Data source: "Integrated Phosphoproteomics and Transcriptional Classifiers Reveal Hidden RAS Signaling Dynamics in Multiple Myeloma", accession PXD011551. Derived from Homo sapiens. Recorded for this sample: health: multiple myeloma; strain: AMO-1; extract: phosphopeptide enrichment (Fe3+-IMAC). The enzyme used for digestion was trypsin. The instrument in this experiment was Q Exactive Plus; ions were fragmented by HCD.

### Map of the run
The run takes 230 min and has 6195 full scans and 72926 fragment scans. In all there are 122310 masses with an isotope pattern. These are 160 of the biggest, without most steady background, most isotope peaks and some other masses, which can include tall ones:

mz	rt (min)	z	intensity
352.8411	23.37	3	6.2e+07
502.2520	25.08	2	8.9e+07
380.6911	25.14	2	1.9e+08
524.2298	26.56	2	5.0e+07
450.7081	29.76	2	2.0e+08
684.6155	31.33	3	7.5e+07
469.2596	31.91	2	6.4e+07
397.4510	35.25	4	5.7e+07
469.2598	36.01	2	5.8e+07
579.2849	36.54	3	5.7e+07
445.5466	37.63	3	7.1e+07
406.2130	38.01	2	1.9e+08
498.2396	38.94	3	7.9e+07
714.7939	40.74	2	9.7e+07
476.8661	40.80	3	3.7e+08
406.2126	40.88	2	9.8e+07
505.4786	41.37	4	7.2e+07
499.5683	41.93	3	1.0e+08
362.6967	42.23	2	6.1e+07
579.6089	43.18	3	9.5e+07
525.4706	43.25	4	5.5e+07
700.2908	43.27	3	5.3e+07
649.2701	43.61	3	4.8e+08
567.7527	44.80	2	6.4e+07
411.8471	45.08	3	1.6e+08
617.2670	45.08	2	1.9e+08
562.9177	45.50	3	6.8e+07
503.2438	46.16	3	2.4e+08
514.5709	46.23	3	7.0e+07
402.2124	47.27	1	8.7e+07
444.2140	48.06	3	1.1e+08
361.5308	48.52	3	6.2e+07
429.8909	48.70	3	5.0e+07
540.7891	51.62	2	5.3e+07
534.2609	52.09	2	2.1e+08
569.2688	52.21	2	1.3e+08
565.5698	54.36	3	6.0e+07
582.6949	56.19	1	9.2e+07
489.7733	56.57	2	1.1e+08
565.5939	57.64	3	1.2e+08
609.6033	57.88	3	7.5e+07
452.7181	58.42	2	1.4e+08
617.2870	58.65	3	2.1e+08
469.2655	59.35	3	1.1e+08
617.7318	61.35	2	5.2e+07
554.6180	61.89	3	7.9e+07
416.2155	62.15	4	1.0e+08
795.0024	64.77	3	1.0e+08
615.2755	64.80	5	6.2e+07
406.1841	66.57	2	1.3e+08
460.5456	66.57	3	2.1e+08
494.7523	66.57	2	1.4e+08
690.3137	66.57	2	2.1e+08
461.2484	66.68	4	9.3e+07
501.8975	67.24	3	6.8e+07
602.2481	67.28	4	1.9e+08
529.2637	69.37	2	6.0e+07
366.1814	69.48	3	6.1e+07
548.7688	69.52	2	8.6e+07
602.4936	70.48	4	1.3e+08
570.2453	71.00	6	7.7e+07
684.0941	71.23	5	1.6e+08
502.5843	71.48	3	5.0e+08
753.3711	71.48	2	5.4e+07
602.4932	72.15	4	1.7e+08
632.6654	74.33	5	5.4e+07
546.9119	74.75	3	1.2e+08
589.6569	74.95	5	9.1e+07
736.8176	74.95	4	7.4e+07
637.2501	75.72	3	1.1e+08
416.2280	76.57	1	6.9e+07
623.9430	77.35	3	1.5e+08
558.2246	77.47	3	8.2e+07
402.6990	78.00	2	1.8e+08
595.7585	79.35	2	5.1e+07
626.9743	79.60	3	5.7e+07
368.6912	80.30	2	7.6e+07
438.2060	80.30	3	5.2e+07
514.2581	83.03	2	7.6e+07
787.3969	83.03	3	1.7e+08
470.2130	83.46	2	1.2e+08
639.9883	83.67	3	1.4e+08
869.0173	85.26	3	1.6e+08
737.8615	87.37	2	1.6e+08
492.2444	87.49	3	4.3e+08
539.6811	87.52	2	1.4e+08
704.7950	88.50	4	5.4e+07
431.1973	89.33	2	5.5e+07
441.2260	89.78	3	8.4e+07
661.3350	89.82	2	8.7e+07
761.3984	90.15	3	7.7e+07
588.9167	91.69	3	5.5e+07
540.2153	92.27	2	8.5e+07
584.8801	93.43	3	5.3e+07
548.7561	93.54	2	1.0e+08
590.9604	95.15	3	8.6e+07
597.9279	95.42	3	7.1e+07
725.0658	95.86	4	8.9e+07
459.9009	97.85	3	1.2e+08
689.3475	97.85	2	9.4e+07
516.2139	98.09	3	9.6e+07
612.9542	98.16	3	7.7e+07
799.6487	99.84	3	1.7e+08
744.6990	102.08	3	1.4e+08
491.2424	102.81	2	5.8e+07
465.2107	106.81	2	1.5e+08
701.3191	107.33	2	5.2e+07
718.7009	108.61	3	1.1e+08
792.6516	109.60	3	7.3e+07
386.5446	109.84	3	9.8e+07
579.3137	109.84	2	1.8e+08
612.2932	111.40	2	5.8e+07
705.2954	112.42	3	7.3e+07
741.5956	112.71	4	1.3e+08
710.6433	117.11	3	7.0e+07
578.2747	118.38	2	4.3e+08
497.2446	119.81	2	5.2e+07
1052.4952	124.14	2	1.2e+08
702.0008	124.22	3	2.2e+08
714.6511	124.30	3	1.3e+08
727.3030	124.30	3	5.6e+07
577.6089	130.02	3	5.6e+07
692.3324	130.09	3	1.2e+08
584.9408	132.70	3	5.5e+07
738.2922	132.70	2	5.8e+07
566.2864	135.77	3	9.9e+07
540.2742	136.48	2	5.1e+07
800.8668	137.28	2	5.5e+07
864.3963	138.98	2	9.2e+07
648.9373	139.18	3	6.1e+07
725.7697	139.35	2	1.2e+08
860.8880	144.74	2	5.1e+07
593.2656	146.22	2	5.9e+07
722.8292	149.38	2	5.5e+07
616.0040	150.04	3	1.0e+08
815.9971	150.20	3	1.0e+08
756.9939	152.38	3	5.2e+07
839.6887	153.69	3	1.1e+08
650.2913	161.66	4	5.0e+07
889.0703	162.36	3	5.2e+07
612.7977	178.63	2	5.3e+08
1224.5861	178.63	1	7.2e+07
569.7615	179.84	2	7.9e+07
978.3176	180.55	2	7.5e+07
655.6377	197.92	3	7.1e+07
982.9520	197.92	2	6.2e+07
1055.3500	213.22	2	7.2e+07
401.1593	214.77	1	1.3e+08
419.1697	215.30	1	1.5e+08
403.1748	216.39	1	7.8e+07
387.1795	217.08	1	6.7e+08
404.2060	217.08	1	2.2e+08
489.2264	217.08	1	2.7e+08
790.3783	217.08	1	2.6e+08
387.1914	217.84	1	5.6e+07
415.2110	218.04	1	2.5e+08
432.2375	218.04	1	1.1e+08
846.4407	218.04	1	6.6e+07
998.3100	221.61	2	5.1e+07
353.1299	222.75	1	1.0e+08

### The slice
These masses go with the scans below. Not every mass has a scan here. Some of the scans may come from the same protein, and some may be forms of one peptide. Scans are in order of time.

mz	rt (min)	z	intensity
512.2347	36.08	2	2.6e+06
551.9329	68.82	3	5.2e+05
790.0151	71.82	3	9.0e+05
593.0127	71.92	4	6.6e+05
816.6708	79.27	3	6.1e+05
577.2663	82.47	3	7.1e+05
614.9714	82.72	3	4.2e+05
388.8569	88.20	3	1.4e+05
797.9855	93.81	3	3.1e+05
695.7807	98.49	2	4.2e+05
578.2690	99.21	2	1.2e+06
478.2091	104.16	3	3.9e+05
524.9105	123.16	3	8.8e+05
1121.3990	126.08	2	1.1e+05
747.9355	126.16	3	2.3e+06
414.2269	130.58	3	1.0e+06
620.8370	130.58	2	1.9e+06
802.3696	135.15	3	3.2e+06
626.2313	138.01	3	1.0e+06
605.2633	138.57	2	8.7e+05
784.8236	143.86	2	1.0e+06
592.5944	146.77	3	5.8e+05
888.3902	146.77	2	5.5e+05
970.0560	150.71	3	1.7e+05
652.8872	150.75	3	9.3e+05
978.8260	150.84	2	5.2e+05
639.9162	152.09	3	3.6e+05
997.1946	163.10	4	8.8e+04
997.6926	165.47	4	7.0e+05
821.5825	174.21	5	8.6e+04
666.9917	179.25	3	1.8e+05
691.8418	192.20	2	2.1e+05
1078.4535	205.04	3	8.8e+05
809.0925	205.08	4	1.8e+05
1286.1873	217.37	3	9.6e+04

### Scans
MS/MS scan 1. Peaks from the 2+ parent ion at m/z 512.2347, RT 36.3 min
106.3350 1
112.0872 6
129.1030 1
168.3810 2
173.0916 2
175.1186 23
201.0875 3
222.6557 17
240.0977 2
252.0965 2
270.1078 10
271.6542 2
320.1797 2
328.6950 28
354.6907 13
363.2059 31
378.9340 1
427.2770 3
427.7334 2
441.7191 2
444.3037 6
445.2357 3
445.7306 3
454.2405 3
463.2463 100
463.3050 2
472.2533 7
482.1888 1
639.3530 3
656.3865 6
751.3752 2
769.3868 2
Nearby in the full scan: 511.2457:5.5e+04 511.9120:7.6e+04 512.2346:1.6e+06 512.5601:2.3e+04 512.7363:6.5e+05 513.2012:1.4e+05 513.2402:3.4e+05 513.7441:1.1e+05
Matches:
1. AES(+79.97)PDLRR | secure, 99%
Annotation:
- 112.09: imm. R-NH3
- 173.09: a2
- 175.12: y1
- 201.09: b2
- 270.11: b3-H3PO4
- 271.65: y4-NH3^2+
- 320.18: y5-NH3^2+
- 328.70: y5^2+
- 363.21: y6-H3PO4^2+
- 427.28: y3-NH3
- 444.30: y3
- 463.25: precursor-H3PO4^2+
- 482.19: b5-H3PO4
- 639.35: y5-NH3
- 656.39: y5
- 751.38: b7-H3PO4

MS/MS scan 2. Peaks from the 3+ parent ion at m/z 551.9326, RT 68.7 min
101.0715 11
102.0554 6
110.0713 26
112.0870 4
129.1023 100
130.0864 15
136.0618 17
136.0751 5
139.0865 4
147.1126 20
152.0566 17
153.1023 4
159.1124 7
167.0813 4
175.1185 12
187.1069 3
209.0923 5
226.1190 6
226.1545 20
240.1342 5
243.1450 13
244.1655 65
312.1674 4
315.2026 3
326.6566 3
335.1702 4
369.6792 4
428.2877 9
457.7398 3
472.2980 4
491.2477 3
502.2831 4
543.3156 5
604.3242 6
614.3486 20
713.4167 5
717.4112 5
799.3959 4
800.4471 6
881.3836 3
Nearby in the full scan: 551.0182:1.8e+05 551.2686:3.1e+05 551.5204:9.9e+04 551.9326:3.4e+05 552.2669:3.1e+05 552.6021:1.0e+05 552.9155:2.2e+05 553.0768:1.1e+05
Matches:
1. KNS(+79.97)KNDSSVADLAPK | probable, 95%
Annotation:
- 129.10: y1-H2O
- 130.09: y1-NH3
- 147.11: y1
- 226.12: b2-NH3
- 226.15: y2-H2O
- 243.15: b2
- 244.17: y2
- 312.17: b3-H3PO4
- 315.20: y3
- 335.17: b6-H3PO4^2+
- 428.29: y4
- 543.32: y5
- 614.35: y6
- 713.42: y7
- 800.45: y8

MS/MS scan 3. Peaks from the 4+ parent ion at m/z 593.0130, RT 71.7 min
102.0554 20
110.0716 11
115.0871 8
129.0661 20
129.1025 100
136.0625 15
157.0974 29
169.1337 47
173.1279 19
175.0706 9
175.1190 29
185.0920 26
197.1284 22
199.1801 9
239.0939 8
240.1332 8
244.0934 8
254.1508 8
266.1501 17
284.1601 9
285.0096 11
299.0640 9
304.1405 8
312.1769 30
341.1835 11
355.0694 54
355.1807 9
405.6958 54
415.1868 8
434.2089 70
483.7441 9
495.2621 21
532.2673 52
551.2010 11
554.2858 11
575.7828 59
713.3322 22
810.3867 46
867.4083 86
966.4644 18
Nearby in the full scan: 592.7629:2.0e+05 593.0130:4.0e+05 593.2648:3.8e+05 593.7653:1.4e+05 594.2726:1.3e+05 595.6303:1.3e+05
Matches:
1. SSS(+79.97)PHSSPGNTVSPVGPGSQEHR at M+1 | uncertain, 50%
2. SSSPHSS(+79.97)PGNTVSPVGPGSQEHR at M+1 | outside chance, 25%
3. SSSPHS(+79.97)SPGNTVSPVGPGSQEHR at M+1 | outside chance, 5%
Annotation (first sequence):
- 102.06: imm. E
- 110.07: imm. H
- 129.10: internal VG-CO
- 157.10: internal VG
- 169.13: internal PV-CO
- 175.07: b2
- 175.12: y1
- 185.09: internal SP
- 197.13: internal PV
- 244.09: b3-H3PO4
- 254.15: internal PVG
- 266.15: internal VSP-H2O
- 284.16: internal VSP
- 312.18: y2
- 341.18: internal SPVG
- 355.18: y10^3+
- 405.70: y7^2+
- 434.21: y8^2+
- 483.74: y9^2+
- 532.27: y10^2+
- 551.20: b11-H2O^2+
- 575.78: y11^2+
- 713.33: y6
- 810.39: y7
- 867.41: y8
- 966.46: y9

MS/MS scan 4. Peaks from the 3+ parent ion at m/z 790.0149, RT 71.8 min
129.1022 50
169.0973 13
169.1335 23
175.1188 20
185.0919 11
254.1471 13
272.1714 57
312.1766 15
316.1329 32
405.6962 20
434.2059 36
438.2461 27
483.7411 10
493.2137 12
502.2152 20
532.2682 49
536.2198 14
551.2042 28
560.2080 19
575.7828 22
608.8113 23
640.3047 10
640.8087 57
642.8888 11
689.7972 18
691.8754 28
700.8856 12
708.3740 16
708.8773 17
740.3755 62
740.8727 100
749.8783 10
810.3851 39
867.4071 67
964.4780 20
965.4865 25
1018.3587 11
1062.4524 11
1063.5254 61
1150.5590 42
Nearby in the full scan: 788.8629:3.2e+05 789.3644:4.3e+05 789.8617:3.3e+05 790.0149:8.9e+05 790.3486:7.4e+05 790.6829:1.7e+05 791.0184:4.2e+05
Matches:
1. SSSPHSS(+79.97)PGNTVSPVGPGSQEHR | outside chance, 30%
2. SSS(+79.97)PHSSPGNTVSPVGPGSQEHR | outside chance, 25%
3. SSSPHS(+79.97)SPGNTVSPVGPGSQEHR | outside chance, 15%
4. SS(+79.97)SPHSSPGNTVSPVGPGSQEHR | outside chance, 10%
Annotation (first sequence):
- 175.12: y1
- 312.18: y2
- 405.70: y7^2+
- 434.21: y8^2+
- 483.74: y9^2+
- 532.27: y10^2+
- 551.20: b11-H2O^2+
- 560.21: b11^2+
- 575.78: y11^2+
- 810.39: y7
- 867.41: y8
- 1018.36: b10
- 1063.53: y10
- 1150.56: y11

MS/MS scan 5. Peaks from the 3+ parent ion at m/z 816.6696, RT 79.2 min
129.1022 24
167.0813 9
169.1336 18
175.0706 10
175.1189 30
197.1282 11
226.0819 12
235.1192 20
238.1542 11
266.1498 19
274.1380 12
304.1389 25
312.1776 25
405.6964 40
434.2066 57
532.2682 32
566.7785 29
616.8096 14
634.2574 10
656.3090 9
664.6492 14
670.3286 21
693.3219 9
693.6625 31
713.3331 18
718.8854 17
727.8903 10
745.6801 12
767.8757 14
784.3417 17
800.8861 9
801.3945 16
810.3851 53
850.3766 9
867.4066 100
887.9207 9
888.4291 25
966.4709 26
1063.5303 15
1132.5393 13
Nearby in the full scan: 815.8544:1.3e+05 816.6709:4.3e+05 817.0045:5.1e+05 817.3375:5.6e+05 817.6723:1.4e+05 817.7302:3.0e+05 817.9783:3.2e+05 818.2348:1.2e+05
Matches:
1. SSS(+79.97)PHSSPGNTVS(+79.97)PVGPGSQEHR | probable, 85%
2. SSSPHSS(+79.97)PGNTVS(+79.97)PVGPGSQEHR | outside chance, 5%
Annotation (first sequence):
- 169.13: internal PV-CO
- 175.07: b2
- 175.12: y1
- 197.13: internal PV
- 235.12: internal PH
- 312.18: y2
- 405.70: y7^2+
- 434.21: y8^2+
- 532.27: y10^2+
- 566.78: y11-H3PO4^2+
- 656.31: y5
- 713.33: y6
- 810.39: y7
- 850.38: y8-NH3
- 867.41: y8
- 887.92: y18-H3PO4^2+
- 966.47: y9
- 1063.53: y10
- 1132.54: y11-H3PO4

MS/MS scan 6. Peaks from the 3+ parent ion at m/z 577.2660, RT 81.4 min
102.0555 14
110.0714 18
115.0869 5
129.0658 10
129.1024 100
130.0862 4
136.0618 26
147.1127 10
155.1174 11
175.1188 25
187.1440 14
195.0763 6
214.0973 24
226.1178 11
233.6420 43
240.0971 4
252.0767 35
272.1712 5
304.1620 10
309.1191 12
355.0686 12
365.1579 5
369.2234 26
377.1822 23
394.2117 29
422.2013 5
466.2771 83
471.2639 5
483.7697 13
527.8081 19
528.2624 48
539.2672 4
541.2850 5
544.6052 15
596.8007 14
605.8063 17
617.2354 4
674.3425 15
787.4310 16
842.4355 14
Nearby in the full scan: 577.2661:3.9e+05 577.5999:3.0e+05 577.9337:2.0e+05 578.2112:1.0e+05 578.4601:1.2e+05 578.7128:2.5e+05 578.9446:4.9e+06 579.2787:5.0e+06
Matches:
1. (-17.03)-QQS(+79.97)IEDKEDKPPPR | secure, 99%
Annotation:
- 102.06: imm. E
- 175.12: y1
- 233.64: y4^2+
- 240.10: b2
- 272.17: y2
- 309.12: b3-H3PO4
- 369.22: y3
- 422.20: b4-H3PO4
- 466.28: y4
- 483.77: y8^2+
- 541.29: y9^2+
- 544.61: precursor-H3PO4^3+
- 596.80: y10-H2O^2+
- 605.81: y10^2+

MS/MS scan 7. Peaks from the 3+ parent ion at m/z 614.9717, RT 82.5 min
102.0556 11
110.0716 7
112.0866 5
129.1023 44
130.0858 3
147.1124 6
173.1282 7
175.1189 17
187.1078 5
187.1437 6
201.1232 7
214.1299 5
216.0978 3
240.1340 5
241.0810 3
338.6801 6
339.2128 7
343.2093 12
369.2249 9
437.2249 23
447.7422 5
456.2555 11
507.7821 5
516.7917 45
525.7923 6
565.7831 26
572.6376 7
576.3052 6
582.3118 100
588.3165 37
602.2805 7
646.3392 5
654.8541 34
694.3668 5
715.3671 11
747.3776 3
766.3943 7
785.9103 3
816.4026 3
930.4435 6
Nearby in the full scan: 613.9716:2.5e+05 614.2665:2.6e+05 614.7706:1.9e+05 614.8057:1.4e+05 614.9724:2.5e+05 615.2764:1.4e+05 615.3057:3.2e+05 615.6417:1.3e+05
Matches:
1. GRGPS(+79.97)PAAASPEGSPLRR | probable, 90%
Annotation:
- 102.06: imm. E
- 112.09: imm. R-NH3
- 175.12: y1
- 214.13: b2
- 240.13: internal PAA
- 338.68: b8-H3PO4^2+
- 343.21: y6^2+
- 437.22: b5-H3PO4
- 447.74: y8-NH3^2+
- 456.26: y8^2+
- 582.31: precursor-H3PO4^3+
- 646.34: y13-NH3^2+
- 654.85: y13^2+
- 785.91: b17-H3PO4^2+

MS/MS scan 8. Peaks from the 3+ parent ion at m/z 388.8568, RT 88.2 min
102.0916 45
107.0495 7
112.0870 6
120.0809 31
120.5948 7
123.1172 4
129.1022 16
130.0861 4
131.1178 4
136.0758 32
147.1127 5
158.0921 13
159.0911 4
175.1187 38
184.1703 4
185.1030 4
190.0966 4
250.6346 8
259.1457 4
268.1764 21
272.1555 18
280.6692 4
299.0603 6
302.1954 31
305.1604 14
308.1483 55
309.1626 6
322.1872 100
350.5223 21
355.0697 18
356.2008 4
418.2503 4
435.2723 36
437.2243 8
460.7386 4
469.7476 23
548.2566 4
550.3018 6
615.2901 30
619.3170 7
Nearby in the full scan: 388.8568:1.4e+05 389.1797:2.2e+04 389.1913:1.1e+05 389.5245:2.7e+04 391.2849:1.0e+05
Matches:
1. KRYS(+79.97)DIFR | secure, 99%
Annotation:
- 112.09: imm. R-NH3
- 120.08: imm. F
- 136.08: imm. Y
- 158.09: y1-NH3
- 175.12: y1
- 259.15: b4-H3PO4^2+
- 268.18: b2-NH3
- 305.16: y2-NH3
- 322.19: y2
- 356.20: precursor-H3PO4^3+
- 418.25: y3-NH3
- 435.27: y3
- 469.75: y7-H3PO4^2+
- 550.30: y4
- 619.32: y5-H3PO4

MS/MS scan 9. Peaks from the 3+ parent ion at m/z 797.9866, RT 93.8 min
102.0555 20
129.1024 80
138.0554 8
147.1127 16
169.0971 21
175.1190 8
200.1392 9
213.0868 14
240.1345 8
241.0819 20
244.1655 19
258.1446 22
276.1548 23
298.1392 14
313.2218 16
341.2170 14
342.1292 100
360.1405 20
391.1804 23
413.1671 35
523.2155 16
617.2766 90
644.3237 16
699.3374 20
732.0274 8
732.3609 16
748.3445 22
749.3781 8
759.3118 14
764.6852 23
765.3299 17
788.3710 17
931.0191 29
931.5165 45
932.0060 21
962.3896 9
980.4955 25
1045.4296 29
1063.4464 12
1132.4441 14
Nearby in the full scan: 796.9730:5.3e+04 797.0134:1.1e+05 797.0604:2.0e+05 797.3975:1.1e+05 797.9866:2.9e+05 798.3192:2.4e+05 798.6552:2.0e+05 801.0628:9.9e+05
Matches:
1. KAISEDSGC(+57.02)DSVT(+79.97)DTEPEDEK | outside chance, 35%
2. KAISEDS(+79.97)GC(+57.02)DSVTDTEPEDEK | outside chance, 35%
3. KAISEDSGC(+57.02)DS(+79.97)VTDTEPEDEK | outside chance, 30%
Annotation (first sequence):
- 102.06: imm. E
- 129.10: y1-H2O
- 147.11: y1
- 200.14: b2
- 258.14: y2-H2O
- 276.15: y2
- 313.22: b3
- 342.13: internal PED
- 391.18: y3
- 523.22: b10-H2O^2+
- 617.28: y5
- 644.32: b6
- 765.33: precursor-H3PO4^3+
- 788.37: b8
- 962.39: y8
- 1045.43: b10-H2O
- 1063.45: b10
- 1132.44: y20^2+

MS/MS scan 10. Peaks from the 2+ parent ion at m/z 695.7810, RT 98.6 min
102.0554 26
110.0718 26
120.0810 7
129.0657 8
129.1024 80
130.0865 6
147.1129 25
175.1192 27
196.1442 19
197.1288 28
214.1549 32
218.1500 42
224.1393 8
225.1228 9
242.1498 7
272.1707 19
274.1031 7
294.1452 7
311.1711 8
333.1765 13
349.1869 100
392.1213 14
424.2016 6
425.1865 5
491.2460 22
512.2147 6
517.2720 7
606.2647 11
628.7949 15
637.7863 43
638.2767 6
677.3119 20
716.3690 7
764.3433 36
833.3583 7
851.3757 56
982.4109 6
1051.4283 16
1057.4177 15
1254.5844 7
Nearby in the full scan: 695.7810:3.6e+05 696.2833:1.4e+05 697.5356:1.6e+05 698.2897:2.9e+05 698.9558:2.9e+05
Matches:
1. QLS(+79.97)MSSADSADAK | secure, 99%
Annotation:
- 129.10: y1-H2O
- 130.09: y1-NH3
- 147.11: y1
- 214.15: a2
- 218.15: y2
- 224.14: b2-H2O
- 225.12: b2-NH3
- 242.15: b2
- 274.10: internal SAD
- 311.17: b3-H3PO4
- 333.18: y3
- 392.12: b3-NH3
- 491.25: y5
- 677.31: y7
- 764.34: y8
- 833.36: y9-H2O
- 851.38: y9
- 982.41: y10
- 1051.43: y11-H3PO4

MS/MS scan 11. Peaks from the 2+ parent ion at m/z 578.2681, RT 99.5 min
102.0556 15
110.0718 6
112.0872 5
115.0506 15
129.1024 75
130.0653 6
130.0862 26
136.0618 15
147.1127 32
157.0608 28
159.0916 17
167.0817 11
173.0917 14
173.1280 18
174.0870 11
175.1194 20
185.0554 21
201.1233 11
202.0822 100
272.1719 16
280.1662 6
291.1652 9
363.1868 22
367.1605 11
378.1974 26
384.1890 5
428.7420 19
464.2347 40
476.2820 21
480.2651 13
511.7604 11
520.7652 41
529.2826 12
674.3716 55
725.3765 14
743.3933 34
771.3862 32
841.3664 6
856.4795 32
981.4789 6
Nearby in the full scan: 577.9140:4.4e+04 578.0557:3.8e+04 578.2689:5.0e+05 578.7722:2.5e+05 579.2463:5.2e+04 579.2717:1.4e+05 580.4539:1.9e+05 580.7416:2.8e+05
Matches:
1. SNIS(+79.97)PLTSEK | secure, 99%
Annotation:
- 102.06: imm. E
- 129.10: y1-H2O
- 130.09: y1-NH3
- 147.11: y1
- 174.09: a2
- 185.06: b2-NH3
- 202.08: b2
- 363.19: y3
- 384.19: b4-H3PO4
- 428.74: y8-H3PO4^2+
- 464.23: y4
- 529.28: precursor-H3PO4^2+
- 674.37: y6
- 743.39: y7-H3PO4
- 841.37: y7
- 856.48: y8-H3PO4

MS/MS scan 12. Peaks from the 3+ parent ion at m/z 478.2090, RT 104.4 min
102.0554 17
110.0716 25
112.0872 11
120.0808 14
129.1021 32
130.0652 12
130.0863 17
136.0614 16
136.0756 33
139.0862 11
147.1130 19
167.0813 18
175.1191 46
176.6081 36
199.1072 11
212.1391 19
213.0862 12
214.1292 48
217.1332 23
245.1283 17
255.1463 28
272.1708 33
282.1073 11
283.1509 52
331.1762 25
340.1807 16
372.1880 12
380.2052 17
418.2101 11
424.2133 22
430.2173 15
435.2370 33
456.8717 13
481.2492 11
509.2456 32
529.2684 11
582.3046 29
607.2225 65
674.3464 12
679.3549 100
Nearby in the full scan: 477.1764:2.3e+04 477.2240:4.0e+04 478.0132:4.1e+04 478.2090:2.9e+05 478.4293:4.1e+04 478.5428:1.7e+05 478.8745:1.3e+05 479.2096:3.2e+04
Matches:
1. RGS(+79.97)PEM(+15.99)PFYPR | secure, 99%
Annotation:
- 102.06: imm. E
- 112.09: imm. R-NH3
- 120.08: imm. F
- 136.08: imm. Y
- 175.12: y1
- 214.13: b2
- 217.13: internal PF-CO
- 245.13: internal PF
- 255.15: y2-NH3
- 272.17: y2
- 283.15: b3-H3PO4
- 340.18: y5^2+
- 380.21: b4-H3PO4
- 418.21: y3-NH3
- 435.24: y3
- 456.87: precursor-CH4SO^3+
- 509.25: b5-H3PO4
- 582.30: y4
- 607.22: b5
- 679.35: y5

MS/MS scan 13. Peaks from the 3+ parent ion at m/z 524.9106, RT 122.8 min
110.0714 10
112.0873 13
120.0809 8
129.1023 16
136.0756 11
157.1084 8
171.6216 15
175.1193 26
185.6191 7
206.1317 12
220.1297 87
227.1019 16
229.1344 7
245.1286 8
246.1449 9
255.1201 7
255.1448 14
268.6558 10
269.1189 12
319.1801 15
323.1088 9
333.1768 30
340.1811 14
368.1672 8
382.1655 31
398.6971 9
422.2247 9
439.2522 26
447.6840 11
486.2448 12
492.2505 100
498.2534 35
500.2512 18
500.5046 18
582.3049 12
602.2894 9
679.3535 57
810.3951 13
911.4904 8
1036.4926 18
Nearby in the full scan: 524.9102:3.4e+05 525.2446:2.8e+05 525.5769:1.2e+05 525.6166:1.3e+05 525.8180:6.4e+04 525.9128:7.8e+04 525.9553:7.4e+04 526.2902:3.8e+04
Against scan 12, the neutral mass is about 140.10 Da heavier. Recurring here: that scan's y1, y4, y5 and y5^2+.
Matches:
1. RRGS(+79.97)PEMPFYPR | secure, 99%
Annotation:
- 112.09: imm. R-NH3
- 120.08: imm. F
- 136.08: imm. Y
- 157.11: b2^2+
- 175.12: y1
- 185.62: b3^2+
- 220.13: b4-H3PO4^2+
- 227.10: internal PE
- 245.13: internal PF
- 255.14: y2-NH3
- 268.66: b5-H3PO4^2+
- 269.12: b4^2+
- 333.18: b6-H3PO4^2+
- 340.18: y5^2+
- 382.17: b6^2+
- 398.70: b7-H3PO4^2+
- 439.25: b4-H3PO4
- 447.68: b7^2+
- 492.25: precursor-H3PO4^3+
- 582.30: y4
- 602.29: b10-H3PO4^2+
- 679.35: y5
- 810.40: y6
- 1036.49: y8

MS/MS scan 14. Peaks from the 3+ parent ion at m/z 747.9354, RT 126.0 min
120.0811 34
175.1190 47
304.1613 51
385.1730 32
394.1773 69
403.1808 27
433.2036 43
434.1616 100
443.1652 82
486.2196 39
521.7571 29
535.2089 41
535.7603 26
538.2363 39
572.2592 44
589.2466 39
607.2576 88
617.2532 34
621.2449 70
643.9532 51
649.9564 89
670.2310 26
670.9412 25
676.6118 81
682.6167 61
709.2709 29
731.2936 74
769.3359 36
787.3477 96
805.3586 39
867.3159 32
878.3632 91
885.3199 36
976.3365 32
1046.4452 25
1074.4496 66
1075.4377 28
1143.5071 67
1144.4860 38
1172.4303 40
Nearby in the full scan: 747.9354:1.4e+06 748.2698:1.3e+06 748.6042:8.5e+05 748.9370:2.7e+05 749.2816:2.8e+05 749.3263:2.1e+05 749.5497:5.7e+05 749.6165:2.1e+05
Matches:
1. ERDHS(+79.97)PTPS(+79.97)VFNS(+79.97)DEER | probable, 90%
2. ERDHSPT(+79.97)PS(+79.97)VFNS(+79.97)DEER | outside chance, 5%
Annotation (first sequence):
- 120.08: imm. F
- 175.12: y1
- 304.16: y2
- 403.18: b7-H3PO4^2+
- 433.20: y3
- 443.17: b7-H2O^2+
- 535.21: b9-H3PO4^2+
- 538.24: b4
- 607.26: b5-H3PO4
- 617.25: y5-H3PO4
- 621.24: y10-H3PO4^2+
- 670.23: y10^2+
- 731.29: y6-H3PO4
- 805.36: b7-H3PO4
- 878.36: y7-H3PO4
- 885.32: b7-H2O
- 976.34: y7

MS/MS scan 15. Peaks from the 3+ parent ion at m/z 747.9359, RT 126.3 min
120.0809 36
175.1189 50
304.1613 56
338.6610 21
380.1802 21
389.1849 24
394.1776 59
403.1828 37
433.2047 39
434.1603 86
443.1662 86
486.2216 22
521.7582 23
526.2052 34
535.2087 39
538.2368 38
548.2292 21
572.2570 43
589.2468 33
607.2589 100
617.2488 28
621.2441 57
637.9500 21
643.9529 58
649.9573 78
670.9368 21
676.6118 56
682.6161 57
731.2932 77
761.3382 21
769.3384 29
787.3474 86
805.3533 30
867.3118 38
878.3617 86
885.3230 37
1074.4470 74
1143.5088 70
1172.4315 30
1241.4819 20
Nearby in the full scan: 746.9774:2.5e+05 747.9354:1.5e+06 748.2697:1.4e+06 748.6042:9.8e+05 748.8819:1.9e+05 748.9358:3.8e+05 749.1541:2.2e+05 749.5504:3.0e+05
Same precursor as scan 14 and at about the same time. Recurring here: scan 14's b4, y1, y2 and y3.
Matches:
1. ERDHS(+79.97)PTPS(+79.97)VFNS(+79.97)DEER | probable, 90%
2. ERDHSPT(+79.97)PS(+79.97)VFNS(+79.97)DEER | outside chance, 5%
Annotation (first sequence):
- 120.08: imm. F
- 175.12: y1
- 304.16: y2
- 403.18: b7-H3PO4^2+
- 433.20: y3
- 443.17: b7-H2O^2+
- 535.21: b9-H3PO4^2+
- 538.24: b4
- 548.23: y4
- 607.26: b5-H3PO4
- 617.25: y5-H3PO4
- 621.24: y10-H3PO4^2+
- 731.29: y6-H3PO4
- 805.35: b7-H3PO4
- 878.36: y7-H3PO4
- 885.32: b7-H2O
- 1241.48: y10-H3PO4

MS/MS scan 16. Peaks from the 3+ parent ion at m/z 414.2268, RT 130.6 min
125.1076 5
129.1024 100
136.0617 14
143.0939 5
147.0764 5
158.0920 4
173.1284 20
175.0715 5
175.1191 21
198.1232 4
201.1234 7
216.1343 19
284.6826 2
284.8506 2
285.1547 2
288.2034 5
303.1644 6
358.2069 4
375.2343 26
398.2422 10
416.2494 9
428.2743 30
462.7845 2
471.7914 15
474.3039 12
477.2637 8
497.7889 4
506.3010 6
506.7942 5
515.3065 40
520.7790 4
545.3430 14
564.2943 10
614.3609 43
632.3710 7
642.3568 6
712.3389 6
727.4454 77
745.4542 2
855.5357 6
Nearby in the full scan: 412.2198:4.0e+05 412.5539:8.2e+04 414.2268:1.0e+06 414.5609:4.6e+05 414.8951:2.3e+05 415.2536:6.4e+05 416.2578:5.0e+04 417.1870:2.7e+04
Matches:
1. LSSKLS(+79.97)AVSLR | secure, 99%
Annotation:
- 147.08: internal SS-CO
- 158.09: y1-NH3
- 173.13: a2
- 175.07: internal SS
- 175.12: y1
- 198.12: internal SK-H2O
- 201.12: b2
- 216.13: internal SK
- 285.15: internal SSK-H2O
- 288.20: y2
- 303.16: internal SSK
- 358.21: y3-NH3
- 375.23: y3
- 398.24: b4-H2O
- 416.25: b4
- 428.27: y8-H3PO4^2+
- 471.79: y9-H3PO4^2+
- 474.30: y4
- 477.26: y8^2+
- 515.31: y10-H3PO4^2+
- 520.78: y9^2+
- 545.34: y5
- 564.29: y10^2+
- 614.36: y6-H3PO4
- 712.34: y6
- 727.45: y7-H3PO4
- 855.54: y8-H3PO4

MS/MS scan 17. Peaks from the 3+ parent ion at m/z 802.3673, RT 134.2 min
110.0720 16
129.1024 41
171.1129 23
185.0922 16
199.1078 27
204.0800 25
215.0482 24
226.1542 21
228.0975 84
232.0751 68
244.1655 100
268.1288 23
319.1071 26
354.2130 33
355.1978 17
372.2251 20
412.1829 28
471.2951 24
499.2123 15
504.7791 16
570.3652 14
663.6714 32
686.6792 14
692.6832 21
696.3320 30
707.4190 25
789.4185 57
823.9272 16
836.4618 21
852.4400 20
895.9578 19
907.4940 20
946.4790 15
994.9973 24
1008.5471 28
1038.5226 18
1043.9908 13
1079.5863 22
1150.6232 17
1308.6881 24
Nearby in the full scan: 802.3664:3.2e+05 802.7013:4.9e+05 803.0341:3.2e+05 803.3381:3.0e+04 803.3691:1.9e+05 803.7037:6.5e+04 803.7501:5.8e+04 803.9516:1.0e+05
Matches:
1. AC(+57.02)SPTSGS(+79.97)PTAGTAATAEHVVQPK | secure, 98%
Annotation:
- 110.07: imm. H
- 129.10: y1-H2O
- 171.11: internal PT-CO
- 185.09: internal SP
- 199.11: internal PT
- 204.08: a2
- 226.15: y2-H2O
- 232.08: b2
- 244.17: y2
- 319.11: b3
- 354.21: y6^2+
- 355.20: y3-NH3
- 372.23: y3
- 471.30: y4
- 504.78: y9^2+
- 570.37: y5
- 696.33: y21^3+
- 707.42: y6
- 789.42: y16^2+
- 823.93: y17-H3PO4^2+
- 836.46: y7
- 852.44: y18-H3PO4^2+
- 895.96: y19-H3PO4^2+
- 907.49: y8
- 946.48: y20-H3PO4^2+
- 995.00: y21-H3PO4^2+
- 1008.55: y9
- 1038.52: y22-H3PO4^2+
- 1043.99: y21^2+
- 1079.59: y10
- 1150.62: y11
- 1308.69: y13

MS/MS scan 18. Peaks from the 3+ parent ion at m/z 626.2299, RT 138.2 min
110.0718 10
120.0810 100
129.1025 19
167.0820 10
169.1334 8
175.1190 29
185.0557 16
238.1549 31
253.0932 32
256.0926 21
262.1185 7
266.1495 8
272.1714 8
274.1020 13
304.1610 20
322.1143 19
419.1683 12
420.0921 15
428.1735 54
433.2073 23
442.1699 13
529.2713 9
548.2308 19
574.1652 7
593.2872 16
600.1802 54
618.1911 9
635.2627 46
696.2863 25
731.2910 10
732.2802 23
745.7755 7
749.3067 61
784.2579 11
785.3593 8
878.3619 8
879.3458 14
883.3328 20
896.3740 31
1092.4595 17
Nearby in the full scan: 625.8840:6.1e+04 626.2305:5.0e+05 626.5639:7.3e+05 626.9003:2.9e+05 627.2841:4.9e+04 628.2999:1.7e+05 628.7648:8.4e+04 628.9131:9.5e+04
Against scan 14, the neutral mass is about 365.12 Da lighter. Recurring here: that scan's y1, y2 and y3.
Matches:
1. DHS(+79.97)PTPS(+79.97)VFNSDEER | uncertain, 55%
2. DHS(+79.97)PT(+79.97)PSVFNSDEER | uncertain, 40%
Annotation (first sequence):
- 110.07: imm. H
- 120.08: imm. F
- 175.12: y1
- 253.09: b2
- 262.12: internal FN
- 304.16: y2
- 322.11: b3-H3PO4
- 419.17: b4-H3PO4
- 420.09: b3
- 433.21: y3
- 442.17: b8-H3PO4^2+
- 548.23: y4
- 600.18: b5-H2O
- 618.19: b5
- 635.26: y5
- 731.29: y6-H2O
- 732.28: y6-NH3
- 749.31: y6
- 878.36: y7-H2O
- 879.35: y7-NH3
- 883.33: b8-H3PO4
- 896.37: y7

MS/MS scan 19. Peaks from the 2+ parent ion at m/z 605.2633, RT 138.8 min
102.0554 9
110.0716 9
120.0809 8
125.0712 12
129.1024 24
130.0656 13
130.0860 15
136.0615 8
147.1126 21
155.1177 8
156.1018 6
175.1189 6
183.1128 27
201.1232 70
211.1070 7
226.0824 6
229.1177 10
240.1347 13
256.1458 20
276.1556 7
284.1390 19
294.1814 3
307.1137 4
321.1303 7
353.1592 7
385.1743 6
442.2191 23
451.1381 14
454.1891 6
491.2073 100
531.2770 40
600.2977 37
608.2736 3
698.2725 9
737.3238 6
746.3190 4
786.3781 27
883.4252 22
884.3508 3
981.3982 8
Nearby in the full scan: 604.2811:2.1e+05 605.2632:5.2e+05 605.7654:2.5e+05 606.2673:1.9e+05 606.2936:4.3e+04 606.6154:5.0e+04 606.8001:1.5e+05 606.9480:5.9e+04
Matches:
1. EVPWS(+79.97)PSAEK | secure, 99%
Annotation:
- 102.06: a1
- 129.10: y1-H2O
- 130.09: y1-NH3
- 147.11: y1
- 201.12: a2
- 211.11: b2-H2O
- 229.12: b2
- 256.15: internal PW-CO
- 276.16: y2
- 284.14: internal PW
- 385.17: internal PSAE
- 442.22: y8-H3PO4^2+
- 451.14: internal PWS(+79.97)
- 491.21: y8^2+
- 531.28: y5
- 600.30: y6-H3PO4
- 698.27: y6
- 786.38: y7-H3PO4
- 883.43: y8-H3PO4
- 884.35: y7
- 981.40: y8

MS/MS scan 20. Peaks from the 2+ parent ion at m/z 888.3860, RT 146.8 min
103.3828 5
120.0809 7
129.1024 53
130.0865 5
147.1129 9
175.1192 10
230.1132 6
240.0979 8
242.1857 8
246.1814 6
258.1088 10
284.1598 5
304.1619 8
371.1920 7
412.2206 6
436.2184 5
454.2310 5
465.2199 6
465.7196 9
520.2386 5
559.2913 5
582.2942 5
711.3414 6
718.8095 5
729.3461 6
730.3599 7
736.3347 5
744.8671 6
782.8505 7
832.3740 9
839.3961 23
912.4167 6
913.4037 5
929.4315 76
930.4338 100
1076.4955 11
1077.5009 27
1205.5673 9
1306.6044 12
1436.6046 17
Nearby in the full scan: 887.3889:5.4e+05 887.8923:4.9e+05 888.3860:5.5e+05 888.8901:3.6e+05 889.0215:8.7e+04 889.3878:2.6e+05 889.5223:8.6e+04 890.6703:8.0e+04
Matches:
1. LKFS(+79.97)DDEEEEEVVK | probable, 90%
Annotation:
- 120.08: imm. F
- 129.10: y1-H2O
- 130.09: y1-NH3
- 147.11: y1
- 242.19: b2
- 246.18: y2
- 718.81: y12-H3PO4^2+
- 782.85: y13-H3PO4^2+
- 839.40: precursor-H3PO4^2+
- 1436.60: y12-H3PO4

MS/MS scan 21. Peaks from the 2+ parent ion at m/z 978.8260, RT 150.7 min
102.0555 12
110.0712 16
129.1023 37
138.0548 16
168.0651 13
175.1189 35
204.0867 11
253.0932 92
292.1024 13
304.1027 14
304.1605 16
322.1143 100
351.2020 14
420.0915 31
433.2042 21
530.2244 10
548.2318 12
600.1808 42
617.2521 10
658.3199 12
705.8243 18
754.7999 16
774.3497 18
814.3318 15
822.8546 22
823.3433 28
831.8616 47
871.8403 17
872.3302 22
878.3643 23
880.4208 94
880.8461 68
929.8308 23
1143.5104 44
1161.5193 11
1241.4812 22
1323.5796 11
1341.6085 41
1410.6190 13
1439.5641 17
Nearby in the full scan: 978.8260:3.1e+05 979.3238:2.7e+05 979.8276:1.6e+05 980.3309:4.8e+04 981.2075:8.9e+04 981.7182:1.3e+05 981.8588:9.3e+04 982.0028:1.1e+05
Against scan 14, the neutral mass is about 285.15 Da lighter. Recurring here: scan 14's y1, y2 and y3. Moved by the same mass: scan 14's b4 to 253.09 (b2 here).
Matches:
1. DHS(+79.97)PT(+79.97)PSVFNS(+79.97)DEER | probable, 95%
Annotation:
- 102.06: imm. E
- 110.07: imm. H
- 175.12: y1
- 253.09: b2
- 304.16: y2
- 322.11: b3-H3PO4
- 420.09: b3
- 433.20: y3
- 530.22: y4-H2O
- 548.23: y4
- 600.18: b5-H3PO4
- 617.25: y5-H3PO4
- 872.33: y14-H3PO4^2+
- 878.36: y7-H3PO4
- 929.83: precursor-H3PO4^2+
- 1161.52: y10-H3PO4
- 1241.48: y10-H2O

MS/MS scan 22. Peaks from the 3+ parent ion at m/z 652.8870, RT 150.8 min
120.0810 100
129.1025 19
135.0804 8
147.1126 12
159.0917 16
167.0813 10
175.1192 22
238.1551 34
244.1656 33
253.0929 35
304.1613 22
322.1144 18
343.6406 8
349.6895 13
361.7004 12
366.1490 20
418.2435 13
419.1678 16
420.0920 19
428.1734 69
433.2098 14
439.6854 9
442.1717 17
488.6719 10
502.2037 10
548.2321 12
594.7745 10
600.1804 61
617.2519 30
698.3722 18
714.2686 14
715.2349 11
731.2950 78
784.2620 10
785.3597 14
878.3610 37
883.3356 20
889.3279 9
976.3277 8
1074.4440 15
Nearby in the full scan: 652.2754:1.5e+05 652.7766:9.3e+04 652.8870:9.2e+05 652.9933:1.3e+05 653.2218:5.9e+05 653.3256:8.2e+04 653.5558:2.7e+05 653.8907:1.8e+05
The same neutral mass as scan 21, in a different charge state and at about the same time. Recurring here: that scan's b2, b3, y1, y2, y3 and y4.
Matches:
1. DHS(+79.97)PT(+79.97)PSVFNS(+79.97)DEER | probable, 95%
Annotation:
- 120.08: imm. F
- 175.12: y1
- 253.09: b2
- 304.16: y2
- 322.11: b3-H3PO4
- 366.15: y6-H3PO4^2+
- 419.17: b4-H3PO4
- 420.09: b3
- 433.21: y3
- 439.69: y7-H3PO4^2+
- 442.17: b8-H3PO4^2+
- 488.67: y7^2+
- 548.23: y4
- 600.18: b5-H3PO4
- 617.25: y5-H3PO4
- 715.23: y5
- 731.30: y6-H3PO4
- 784.26: b7-H3PO4
- 878.36: y7-H3PO4
- 883.34: b8-H3PO4
- 976.33: y7

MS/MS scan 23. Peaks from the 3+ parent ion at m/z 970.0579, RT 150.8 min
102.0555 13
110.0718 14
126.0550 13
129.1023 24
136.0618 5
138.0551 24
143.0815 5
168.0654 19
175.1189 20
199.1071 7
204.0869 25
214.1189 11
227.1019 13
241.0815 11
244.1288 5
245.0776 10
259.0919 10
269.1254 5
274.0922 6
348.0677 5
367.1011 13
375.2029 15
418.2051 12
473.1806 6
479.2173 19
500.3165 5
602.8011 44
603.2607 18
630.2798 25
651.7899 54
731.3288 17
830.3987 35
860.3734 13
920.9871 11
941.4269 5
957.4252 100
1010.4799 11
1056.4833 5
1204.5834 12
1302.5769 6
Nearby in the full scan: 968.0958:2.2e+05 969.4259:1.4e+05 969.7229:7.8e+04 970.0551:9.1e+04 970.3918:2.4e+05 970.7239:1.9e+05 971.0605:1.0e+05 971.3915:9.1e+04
Matches:
1. ANT(+79.97)PDSDITEKTEDS(+79.97)SVPETPDNER at M+1 | outside chance, 30%
2. ANT(+79.97)PDSDITEKTEDSS(+79.97)VPETPDNER at M+1 | outside chance, 20%
3. ANT(+79.97)PDS(+79.97)DITEKTEDSSVPETPDNER at M+1 | outside chance, 15%
4. ANT(+79.97)PDSDITEKT(+79.97)EDSSVPETPDNER at M+1 | outside chance, 10%
Annotation (first sequence):
- 102.06: imm. E
- 175.12: y1
- 269.13: b3-H3PO4
- 367.10: b3
- 418.21: y3
- 479.22: y8^2+
- 630.28: y5
- 731.33: y6
- 860.37: y7
- 957.43: y8

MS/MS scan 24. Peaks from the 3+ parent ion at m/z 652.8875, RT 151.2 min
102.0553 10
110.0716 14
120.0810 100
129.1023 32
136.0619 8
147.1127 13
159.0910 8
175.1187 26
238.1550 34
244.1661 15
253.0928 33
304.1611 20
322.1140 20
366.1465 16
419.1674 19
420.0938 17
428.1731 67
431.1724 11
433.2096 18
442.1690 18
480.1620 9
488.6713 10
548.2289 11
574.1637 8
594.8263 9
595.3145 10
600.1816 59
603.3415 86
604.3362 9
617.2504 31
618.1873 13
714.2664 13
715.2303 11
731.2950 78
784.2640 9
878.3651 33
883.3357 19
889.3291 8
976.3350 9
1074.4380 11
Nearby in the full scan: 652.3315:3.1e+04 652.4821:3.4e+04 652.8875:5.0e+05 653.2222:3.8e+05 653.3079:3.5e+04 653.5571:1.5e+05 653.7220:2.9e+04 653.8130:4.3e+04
Same precursor as scan 22 and at about the same time. Shared peaks include that scan's b3, y1, y2, y3, y4, y5, y7 and y7^2+.
Matches:
1. DHS(+79.97)PT(+79.97)PSVFNS(+79.97)DEER | favoured, 75%
2. DHS(+79.97)PTPS(+79.97)VFNS(+79.97)DEER | outside chance, 20%
Annotation (first sequence):
- 102.06: imm. E
- 110.07: imm. H
- 120.08: imm. F
- 175.12: y1
- 253.09: b2
- 304.16: y2
- 322.11: b3-H3PO4
- 366.15: y6-H3PO4^2+
- 419.17: b4-H3PO4
- 420.09: b3
- 433.21: y3
- 442.17: b8-H3PO4^2+
- 480.16: y7-NH3^2+
- 488.67: y7^2+
- 548.23: y4
- 600.18: b5-H3PO4
- 617.25: y5-H3PO4
- 715.23: y5
- 731.30: y6-H3PO4
- 784.26: b7-H3PO4
- 878.37: y7-H3PO4
- 883.34: b8-H3PO4
- 976.34: y7

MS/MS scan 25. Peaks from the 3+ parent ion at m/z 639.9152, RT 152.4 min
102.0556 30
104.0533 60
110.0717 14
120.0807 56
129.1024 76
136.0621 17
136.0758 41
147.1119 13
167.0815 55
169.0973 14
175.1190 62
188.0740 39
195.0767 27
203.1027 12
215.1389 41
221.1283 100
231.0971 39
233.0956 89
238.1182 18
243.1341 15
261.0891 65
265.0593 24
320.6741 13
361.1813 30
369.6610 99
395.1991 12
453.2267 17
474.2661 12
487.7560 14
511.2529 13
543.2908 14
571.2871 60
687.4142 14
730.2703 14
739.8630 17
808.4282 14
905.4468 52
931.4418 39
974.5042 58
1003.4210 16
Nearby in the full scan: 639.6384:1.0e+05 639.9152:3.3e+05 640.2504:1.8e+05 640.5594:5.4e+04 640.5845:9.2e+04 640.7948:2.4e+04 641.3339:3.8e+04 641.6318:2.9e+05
Matches:
1. METEADAPS(+79.97)PAPS(+79.97)LGER | favoured, 75%
2. MET(+79.97)EADAPSPAPS(+79.97)LGER | outside chance, 10%
Annotation (first sequence):
- 102.06: imm. E
- 104.05: imm. M
- 175.12: y1
- 233.10: a2
- 261.09: b2
- 320.67: y6-H3PO4^2+
- 361.18: y3
- 369.66: y6^2+
- 474.27: y4
- 543.29: y5-H3PO4
- 730.27: b7-H2O
- 808.43: y8-H3PO4

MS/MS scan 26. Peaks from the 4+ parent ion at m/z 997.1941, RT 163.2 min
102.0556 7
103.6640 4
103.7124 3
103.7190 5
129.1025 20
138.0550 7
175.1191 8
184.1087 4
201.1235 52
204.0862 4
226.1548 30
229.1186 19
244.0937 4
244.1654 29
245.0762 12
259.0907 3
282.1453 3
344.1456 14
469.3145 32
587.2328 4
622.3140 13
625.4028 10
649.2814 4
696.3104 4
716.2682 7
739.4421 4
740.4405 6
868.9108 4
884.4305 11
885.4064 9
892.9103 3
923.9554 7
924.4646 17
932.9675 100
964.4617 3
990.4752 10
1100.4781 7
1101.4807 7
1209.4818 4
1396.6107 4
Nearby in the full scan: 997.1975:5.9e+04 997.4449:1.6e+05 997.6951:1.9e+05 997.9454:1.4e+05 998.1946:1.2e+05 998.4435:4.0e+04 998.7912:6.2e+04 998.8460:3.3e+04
Matches:
1. DLDENEVERPEEENAS(+79.97)ANPPSGIEDETAENGVPKPK | probable, 85%
Annotation:
- 102.06: imm. E
- 129.10: y1-H2O
- 201.12: a2
- 226.15: y2-H2O
- 229.12: b2
- 244.09: internal EN
- 244.17: y2
- 245.08: internal DE
- 259.09: internal EE
- 282.15: internal PPS
- 344.15: b3
- 469.31: y4
- 587.23: b5
- 622.31: y18^3+
- 625.40: y6
- 716.27: b6
- 739.44: y7
- 884.43: y17^2+
- 923.96: y18-H2O^2+
- 924.46: y18-NH3^2+
- 932.97: y18^2+
- 1100.48: b9
- 1101.48: b9 M+1

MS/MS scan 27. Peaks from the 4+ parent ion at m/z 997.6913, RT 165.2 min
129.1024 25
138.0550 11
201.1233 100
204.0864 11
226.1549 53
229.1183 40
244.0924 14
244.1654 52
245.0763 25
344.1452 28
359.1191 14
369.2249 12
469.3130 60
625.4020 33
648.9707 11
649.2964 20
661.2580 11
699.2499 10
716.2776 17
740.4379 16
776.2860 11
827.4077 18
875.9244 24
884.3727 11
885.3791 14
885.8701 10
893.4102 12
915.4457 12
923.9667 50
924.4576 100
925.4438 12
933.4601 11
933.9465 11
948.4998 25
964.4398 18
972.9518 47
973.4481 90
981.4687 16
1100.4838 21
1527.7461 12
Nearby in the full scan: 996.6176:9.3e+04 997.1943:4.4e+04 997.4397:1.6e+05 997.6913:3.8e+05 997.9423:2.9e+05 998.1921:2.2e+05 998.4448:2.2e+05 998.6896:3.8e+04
Matches:
1. DLDENEVERPEEENASANPPSGIEDET(+79.97)AEN(+0.98)GVPKPK at M+1 | probable, 90%
Annotation:
- 129.10: y1-H2O
- 201.12: a2
- 226.15: y2-H2O
- 229.12: b2
- 244.09: internal EN
- 244.17: y2
- 245.08: internal DE
- 344.15: b3
- 359.12: internal DEN
- 469.31: y4
- 625.40: y6
- 649.30: y18^3+
- 699.25: b6-NH3
- 716.28: b6
- 740.44: y7
- 827.41: y16-H3PO4^2+
- 875.92: y17-H3PO4^2+
- 885.38: b15^2+
- 924.46: y18-H3PO4^2+
- 964.44: y18-H2O^2+
- 972.95: precursor-H3PO4^4+
- 973.45: y18^2+
- 981.47: y19-H3PO4^2+
- 1100.48: b9

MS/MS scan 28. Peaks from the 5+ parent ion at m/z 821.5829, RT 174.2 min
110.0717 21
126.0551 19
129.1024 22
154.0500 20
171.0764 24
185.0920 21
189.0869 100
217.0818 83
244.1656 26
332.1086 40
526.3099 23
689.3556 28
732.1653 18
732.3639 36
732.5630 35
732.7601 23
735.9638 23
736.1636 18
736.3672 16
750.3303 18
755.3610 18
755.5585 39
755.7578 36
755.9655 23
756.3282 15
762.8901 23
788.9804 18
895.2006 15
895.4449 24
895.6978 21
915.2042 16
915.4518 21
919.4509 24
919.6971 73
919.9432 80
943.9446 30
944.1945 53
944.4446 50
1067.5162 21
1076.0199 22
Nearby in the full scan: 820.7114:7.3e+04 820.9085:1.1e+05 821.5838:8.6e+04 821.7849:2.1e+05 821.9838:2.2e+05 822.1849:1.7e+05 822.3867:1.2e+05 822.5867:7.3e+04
Matches: no reliable match

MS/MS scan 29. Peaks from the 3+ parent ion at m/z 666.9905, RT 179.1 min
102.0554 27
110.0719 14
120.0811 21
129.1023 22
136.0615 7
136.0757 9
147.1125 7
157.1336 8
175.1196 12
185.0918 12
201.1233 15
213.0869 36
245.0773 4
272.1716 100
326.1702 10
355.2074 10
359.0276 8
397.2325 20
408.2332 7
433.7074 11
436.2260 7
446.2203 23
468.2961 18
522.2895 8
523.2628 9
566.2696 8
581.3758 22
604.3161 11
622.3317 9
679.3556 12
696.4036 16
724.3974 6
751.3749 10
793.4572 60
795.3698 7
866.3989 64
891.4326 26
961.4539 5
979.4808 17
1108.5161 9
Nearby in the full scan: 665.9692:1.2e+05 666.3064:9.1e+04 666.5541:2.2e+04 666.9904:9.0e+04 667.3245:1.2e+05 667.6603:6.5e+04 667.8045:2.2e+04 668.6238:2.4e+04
Matches:
1. ALNHSVEDIEPDLLT(+79.97)PR | secure, 99%
Annotation:
- 102.06: imm. E
- 110.07: imm. H
- 157.13: a2
- 175.12: y1
- 185.09: internal PD-CO
- 213.09: internal PD
- 245.08: internal ED
- 272.17: y2
- 326.17: internal PDL
- 355.21: y3-H3PO4
- 397.23: y7-H3PO4^2+
- 408.23: a4
- 433.71: b8^2+
- 436.23: b4
- 446.22: y7^2+
- 468.30: y4-H3PO4
- 523.26: b5
- 566.27: y4
- 581.38: y5-H3PO4
- 604.32: b6-H2O
- 622.33: b6
- 679.36: y5
- 696.40: y6-H3PO4
- 751.37: b7
- 793.46: y7-H3PO4
- 866.40: b8
- 891.43: y7
- 979.48: b9
- 1108.52: b10

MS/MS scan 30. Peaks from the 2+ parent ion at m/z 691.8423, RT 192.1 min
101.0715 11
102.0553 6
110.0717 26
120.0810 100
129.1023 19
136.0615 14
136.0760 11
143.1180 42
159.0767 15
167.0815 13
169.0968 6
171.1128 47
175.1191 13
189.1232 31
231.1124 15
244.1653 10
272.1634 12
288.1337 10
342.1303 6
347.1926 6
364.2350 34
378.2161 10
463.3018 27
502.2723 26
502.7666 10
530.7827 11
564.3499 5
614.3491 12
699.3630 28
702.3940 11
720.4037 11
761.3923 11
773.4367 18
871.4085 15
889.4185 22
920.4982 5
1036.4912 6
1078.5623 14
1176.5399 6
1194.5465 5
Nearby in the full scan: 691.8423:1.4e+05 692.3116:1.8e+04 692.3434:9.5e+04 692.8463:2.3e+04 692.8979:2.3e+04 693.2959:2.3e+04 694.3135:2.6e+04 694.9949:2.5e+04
Matches:
1. LIHVTS(+79.97)SAFTGLG | probable, 85%
2. LIHVTSS(+79.97)AFTGLG | outside chance, 10%
Annotation (first sequence):
- 110.07: imm. H
- 120.08: imm. F
- 159.08: internal SA
- 171.11: y2-H2O
- 189.12: y2
- 347.19: y4
- 364.24: b3
- 463.30: b4
- 564.35: b5
- 720.40: b7-H3PO4
- 871.41: b8-H2O
- 889.42: b8
- 1036.49: b9
- 1176.54: b11-H2O
- 1194.55: b11

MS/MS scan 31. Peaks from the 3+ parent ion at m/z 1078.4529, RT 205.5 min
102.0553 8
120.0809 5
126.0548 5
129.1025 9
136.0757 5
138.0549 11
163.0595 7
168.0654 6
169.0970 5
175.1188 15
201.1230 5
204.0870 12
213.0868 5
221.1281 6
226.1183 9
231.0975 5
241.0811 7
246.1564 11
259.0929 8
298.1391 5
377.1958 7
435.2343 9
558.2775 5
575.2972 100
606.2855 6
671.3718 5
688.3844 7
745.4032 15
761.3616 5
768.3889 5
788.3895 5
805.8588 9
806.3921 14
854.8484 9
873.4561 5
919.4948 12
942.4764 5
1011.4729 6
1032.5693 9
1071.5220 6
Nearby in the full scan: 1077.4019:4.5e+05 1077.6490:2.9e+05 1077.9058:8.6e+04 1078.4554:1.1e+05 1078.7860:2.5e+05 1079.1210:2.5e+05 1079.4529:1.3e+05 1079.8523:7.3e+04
Matches:
1. TFNKDTVIIVS(+79.97)EPS(+79.97)EDEES(+79.97)QGLPTMAR | probable, 95%
Annotation:
- 102.06: imm. E
- 120.08: imm. F
- 175.12: y1
- 201.12: internal TV
- 221.13: a2
- 231.10: internal EE-CO
- 241.08: internal EE-H2O
- 246.16: y2
- 259.09: internal EE
- 377.20: y3
- 558.28: y5-NH3
- 575.30: y5
- 606.29: b5
- 688.38: y6
- 745.40: y7
- 788.39: b7-H2O
- 806.39: b7
- 854.85: y15-H3PO4^2+
- 873.46: y8
- 919.49: b8
- 942.48: y9-H3PO4
- 1032.57: b9
- 1071.52: y10-H3PO4

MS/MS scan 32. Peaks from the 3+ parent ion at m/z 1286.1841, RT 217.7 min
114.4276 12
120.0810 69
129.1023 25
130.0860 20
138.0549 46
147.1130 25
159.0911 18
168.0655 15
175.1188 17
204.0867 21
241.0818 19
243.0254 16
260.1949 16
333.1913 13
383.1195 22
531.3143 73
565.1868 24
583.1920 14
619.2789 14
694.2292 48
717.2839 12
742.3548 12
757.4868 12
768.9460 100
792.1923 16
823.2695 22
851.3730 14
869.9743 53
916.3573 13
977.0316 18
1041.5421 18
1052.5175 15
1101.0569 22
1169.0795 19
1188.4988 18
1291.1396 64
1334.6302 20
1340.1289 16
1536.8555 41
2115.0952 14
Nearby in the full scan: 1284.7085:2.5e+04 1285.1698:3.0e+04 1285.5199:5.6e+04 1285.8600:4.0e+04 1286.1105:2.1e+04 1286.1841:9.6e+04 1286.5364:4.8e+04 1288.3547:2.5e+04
Matches: none found

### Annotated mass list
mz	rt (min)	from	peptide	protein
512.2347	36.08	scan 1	AES(+79.97)PDLRR	FIP1L1
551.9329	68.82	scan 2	KNS(+79.97)KNDSSVADLAPK	SSH2
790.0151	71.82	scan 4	SSSPHSS(+79.97)PGNTVSPVGPGSQEHR (only a guess)	PRDM1, if the peptide is right
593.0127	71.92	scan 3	SSS(+79.97)PHSSPGNTVSPVGPGSQEHR at M+1 (only a guess)	PRDM1, if the peptide is right
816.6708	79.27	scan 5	SSS(+79.97)PHSSPGNTVS(+79.97)PVGPGSQEHR (site uncertain)	PRDM1
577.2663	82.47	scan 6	(-17.03)-QQS(+79.97)IEDKEDKPPPR	PRRC2B
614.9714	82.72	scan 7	GRGPS(+79.97)PAAASPEGSPLRR	GMIP
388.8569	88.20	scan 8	KRYS(+79.97)DIFR	GMIP
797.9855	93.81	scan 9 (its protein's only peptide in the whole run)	KAISEDSGC(+57.02)DSVT(+79.97)DTEPEDEK (site uncertain)	PIK3AP1 (rests on one peptide)
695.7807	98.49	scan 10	QLS(+79.97)MSSADSADAK	PRRC2B
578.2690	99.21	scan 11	SNIS(+79.97)PLTSEK	PRDM1
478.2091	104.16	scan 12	RGS(+79.97)PEM(+15.99)PFYPR	PRDM1
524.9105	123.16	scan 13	RRGS(+79.97)PEMPFYPR	PRDM1
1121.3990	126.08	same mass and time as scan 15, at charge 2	ERDHS(+79.97)PTPS(+79.97)VFNS(+79.97)DEER (site uncertain)	FIP1L1
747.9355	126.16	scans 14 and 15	ERDHS(+79.97)PTPS(+79.97)VFNS(+79.97)DEER (site uncertain)	FIP1L1
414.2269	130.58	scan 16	LSSKLS(+79.97)AVSLR	SNX17
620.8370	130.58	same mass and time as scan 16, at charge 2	LSSKLS(+79.97)AVSLR	SNX17
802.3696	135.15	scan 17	AC(+57.02)SPTSGS(+79.97)PTAGTAATAEHVVQPK	PRDM1
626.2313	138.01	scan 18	DHS(+79.97)PTPS(+79.97)VFNSDEER (site uncertain)	FIP1L1
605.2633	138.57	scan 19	EVPWS(+79.97)PSAEK	PRRC2B
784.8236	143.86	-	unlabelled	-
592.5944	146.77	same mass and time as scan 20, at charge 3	LKFS(+79.97)DDEEEEEVVK	PRRC2B
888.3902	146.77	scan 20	LKFS(+79.97)DDEEEEEVVK	PRRC2B
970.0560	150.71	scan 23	ANT(+79.97)PDSDITEKTEDS(+79.97)SVPETPDNER at M+1 (only a guess)	SMARCAD1, if the peptide is right
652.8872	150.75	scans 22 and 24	DHS(+79.97)PT(+79.97)PSVFNS(+79.97)DEER	FIP1L1
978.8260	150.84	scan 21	DHS(+79.97)PT(+79.97)PSVFNS(+79.97)DEER	FIP1L1
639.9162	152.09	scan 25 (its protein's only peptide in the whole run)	METEADAPS(+79.97)PAPS(+79.97)LGER (site uncertain)	CHD3 (rests on one peptide)
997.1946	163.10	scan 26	DLDENEVERPEEENAS(+79.97)ANPPSGIEDETAENGVPKPK	FIP1L1
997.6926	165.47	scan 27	DLDENEVERPEEENASANPPSGIEDET(+79.97)AEN(+0.98)GVPKPK at M+1	FIP1L1
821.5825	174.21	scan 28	unlabelled	-
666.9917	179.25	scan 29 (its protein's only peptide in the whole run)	ALNHSVEDIEPDLLT(+79.97)PR	ZC3H7A (rests on one peptide)
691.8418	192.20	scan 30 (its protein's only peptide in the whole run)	LIHVTS(+79.97)SAFTGLG (site uncertain)	MYO19 (rests on one peptide)
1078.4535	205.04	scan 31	TFNKDTVIIVS(+79.97)EPS(+79.97)EDEES(+79.97)QGLPTMAR	SMARCAD1
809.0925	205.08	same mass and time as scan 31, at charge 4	TFNKDTVIIVS(+79.97)EPS(+79.97)EDEES(+79.97)QGLPTMAR	SMARCAD1
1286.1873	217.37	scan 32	unlabelled	-

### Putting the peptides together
- Scans 1, 14, 15, 18, 21, 22, 24, 26 and 27: 4 peptides of Pre-mRNA 3'-end-processing factor FIP1 (FIP1L1, Q6UN15). These scans cover residues 42-77, 302-309 and 488-504 of its 594 residues.
- Scans 5, 11, 12, 13 and 17: 5 peptides of PR domain zinc finger protein 1 (PRDM1, O75626). These scans cover residues 269-278, 285-296, 349-371 and 509-532 of its 825 residues. Scans 3 and 4 may belong here too.
- Scans 6, 10, 19 and 20: 4 peptides of Protein PRRC2B (PRRC2B, Q5JSZ5). These scans cover residues 385-398, 414-426, 478-491 and 552-561 of its 2229 residues.
- Scans 7 and 8: 2 peptides of GEM-interacting protein (GMIP, Q9P107). These scans cover residues 16-23 and 910-927 of its 970 residues.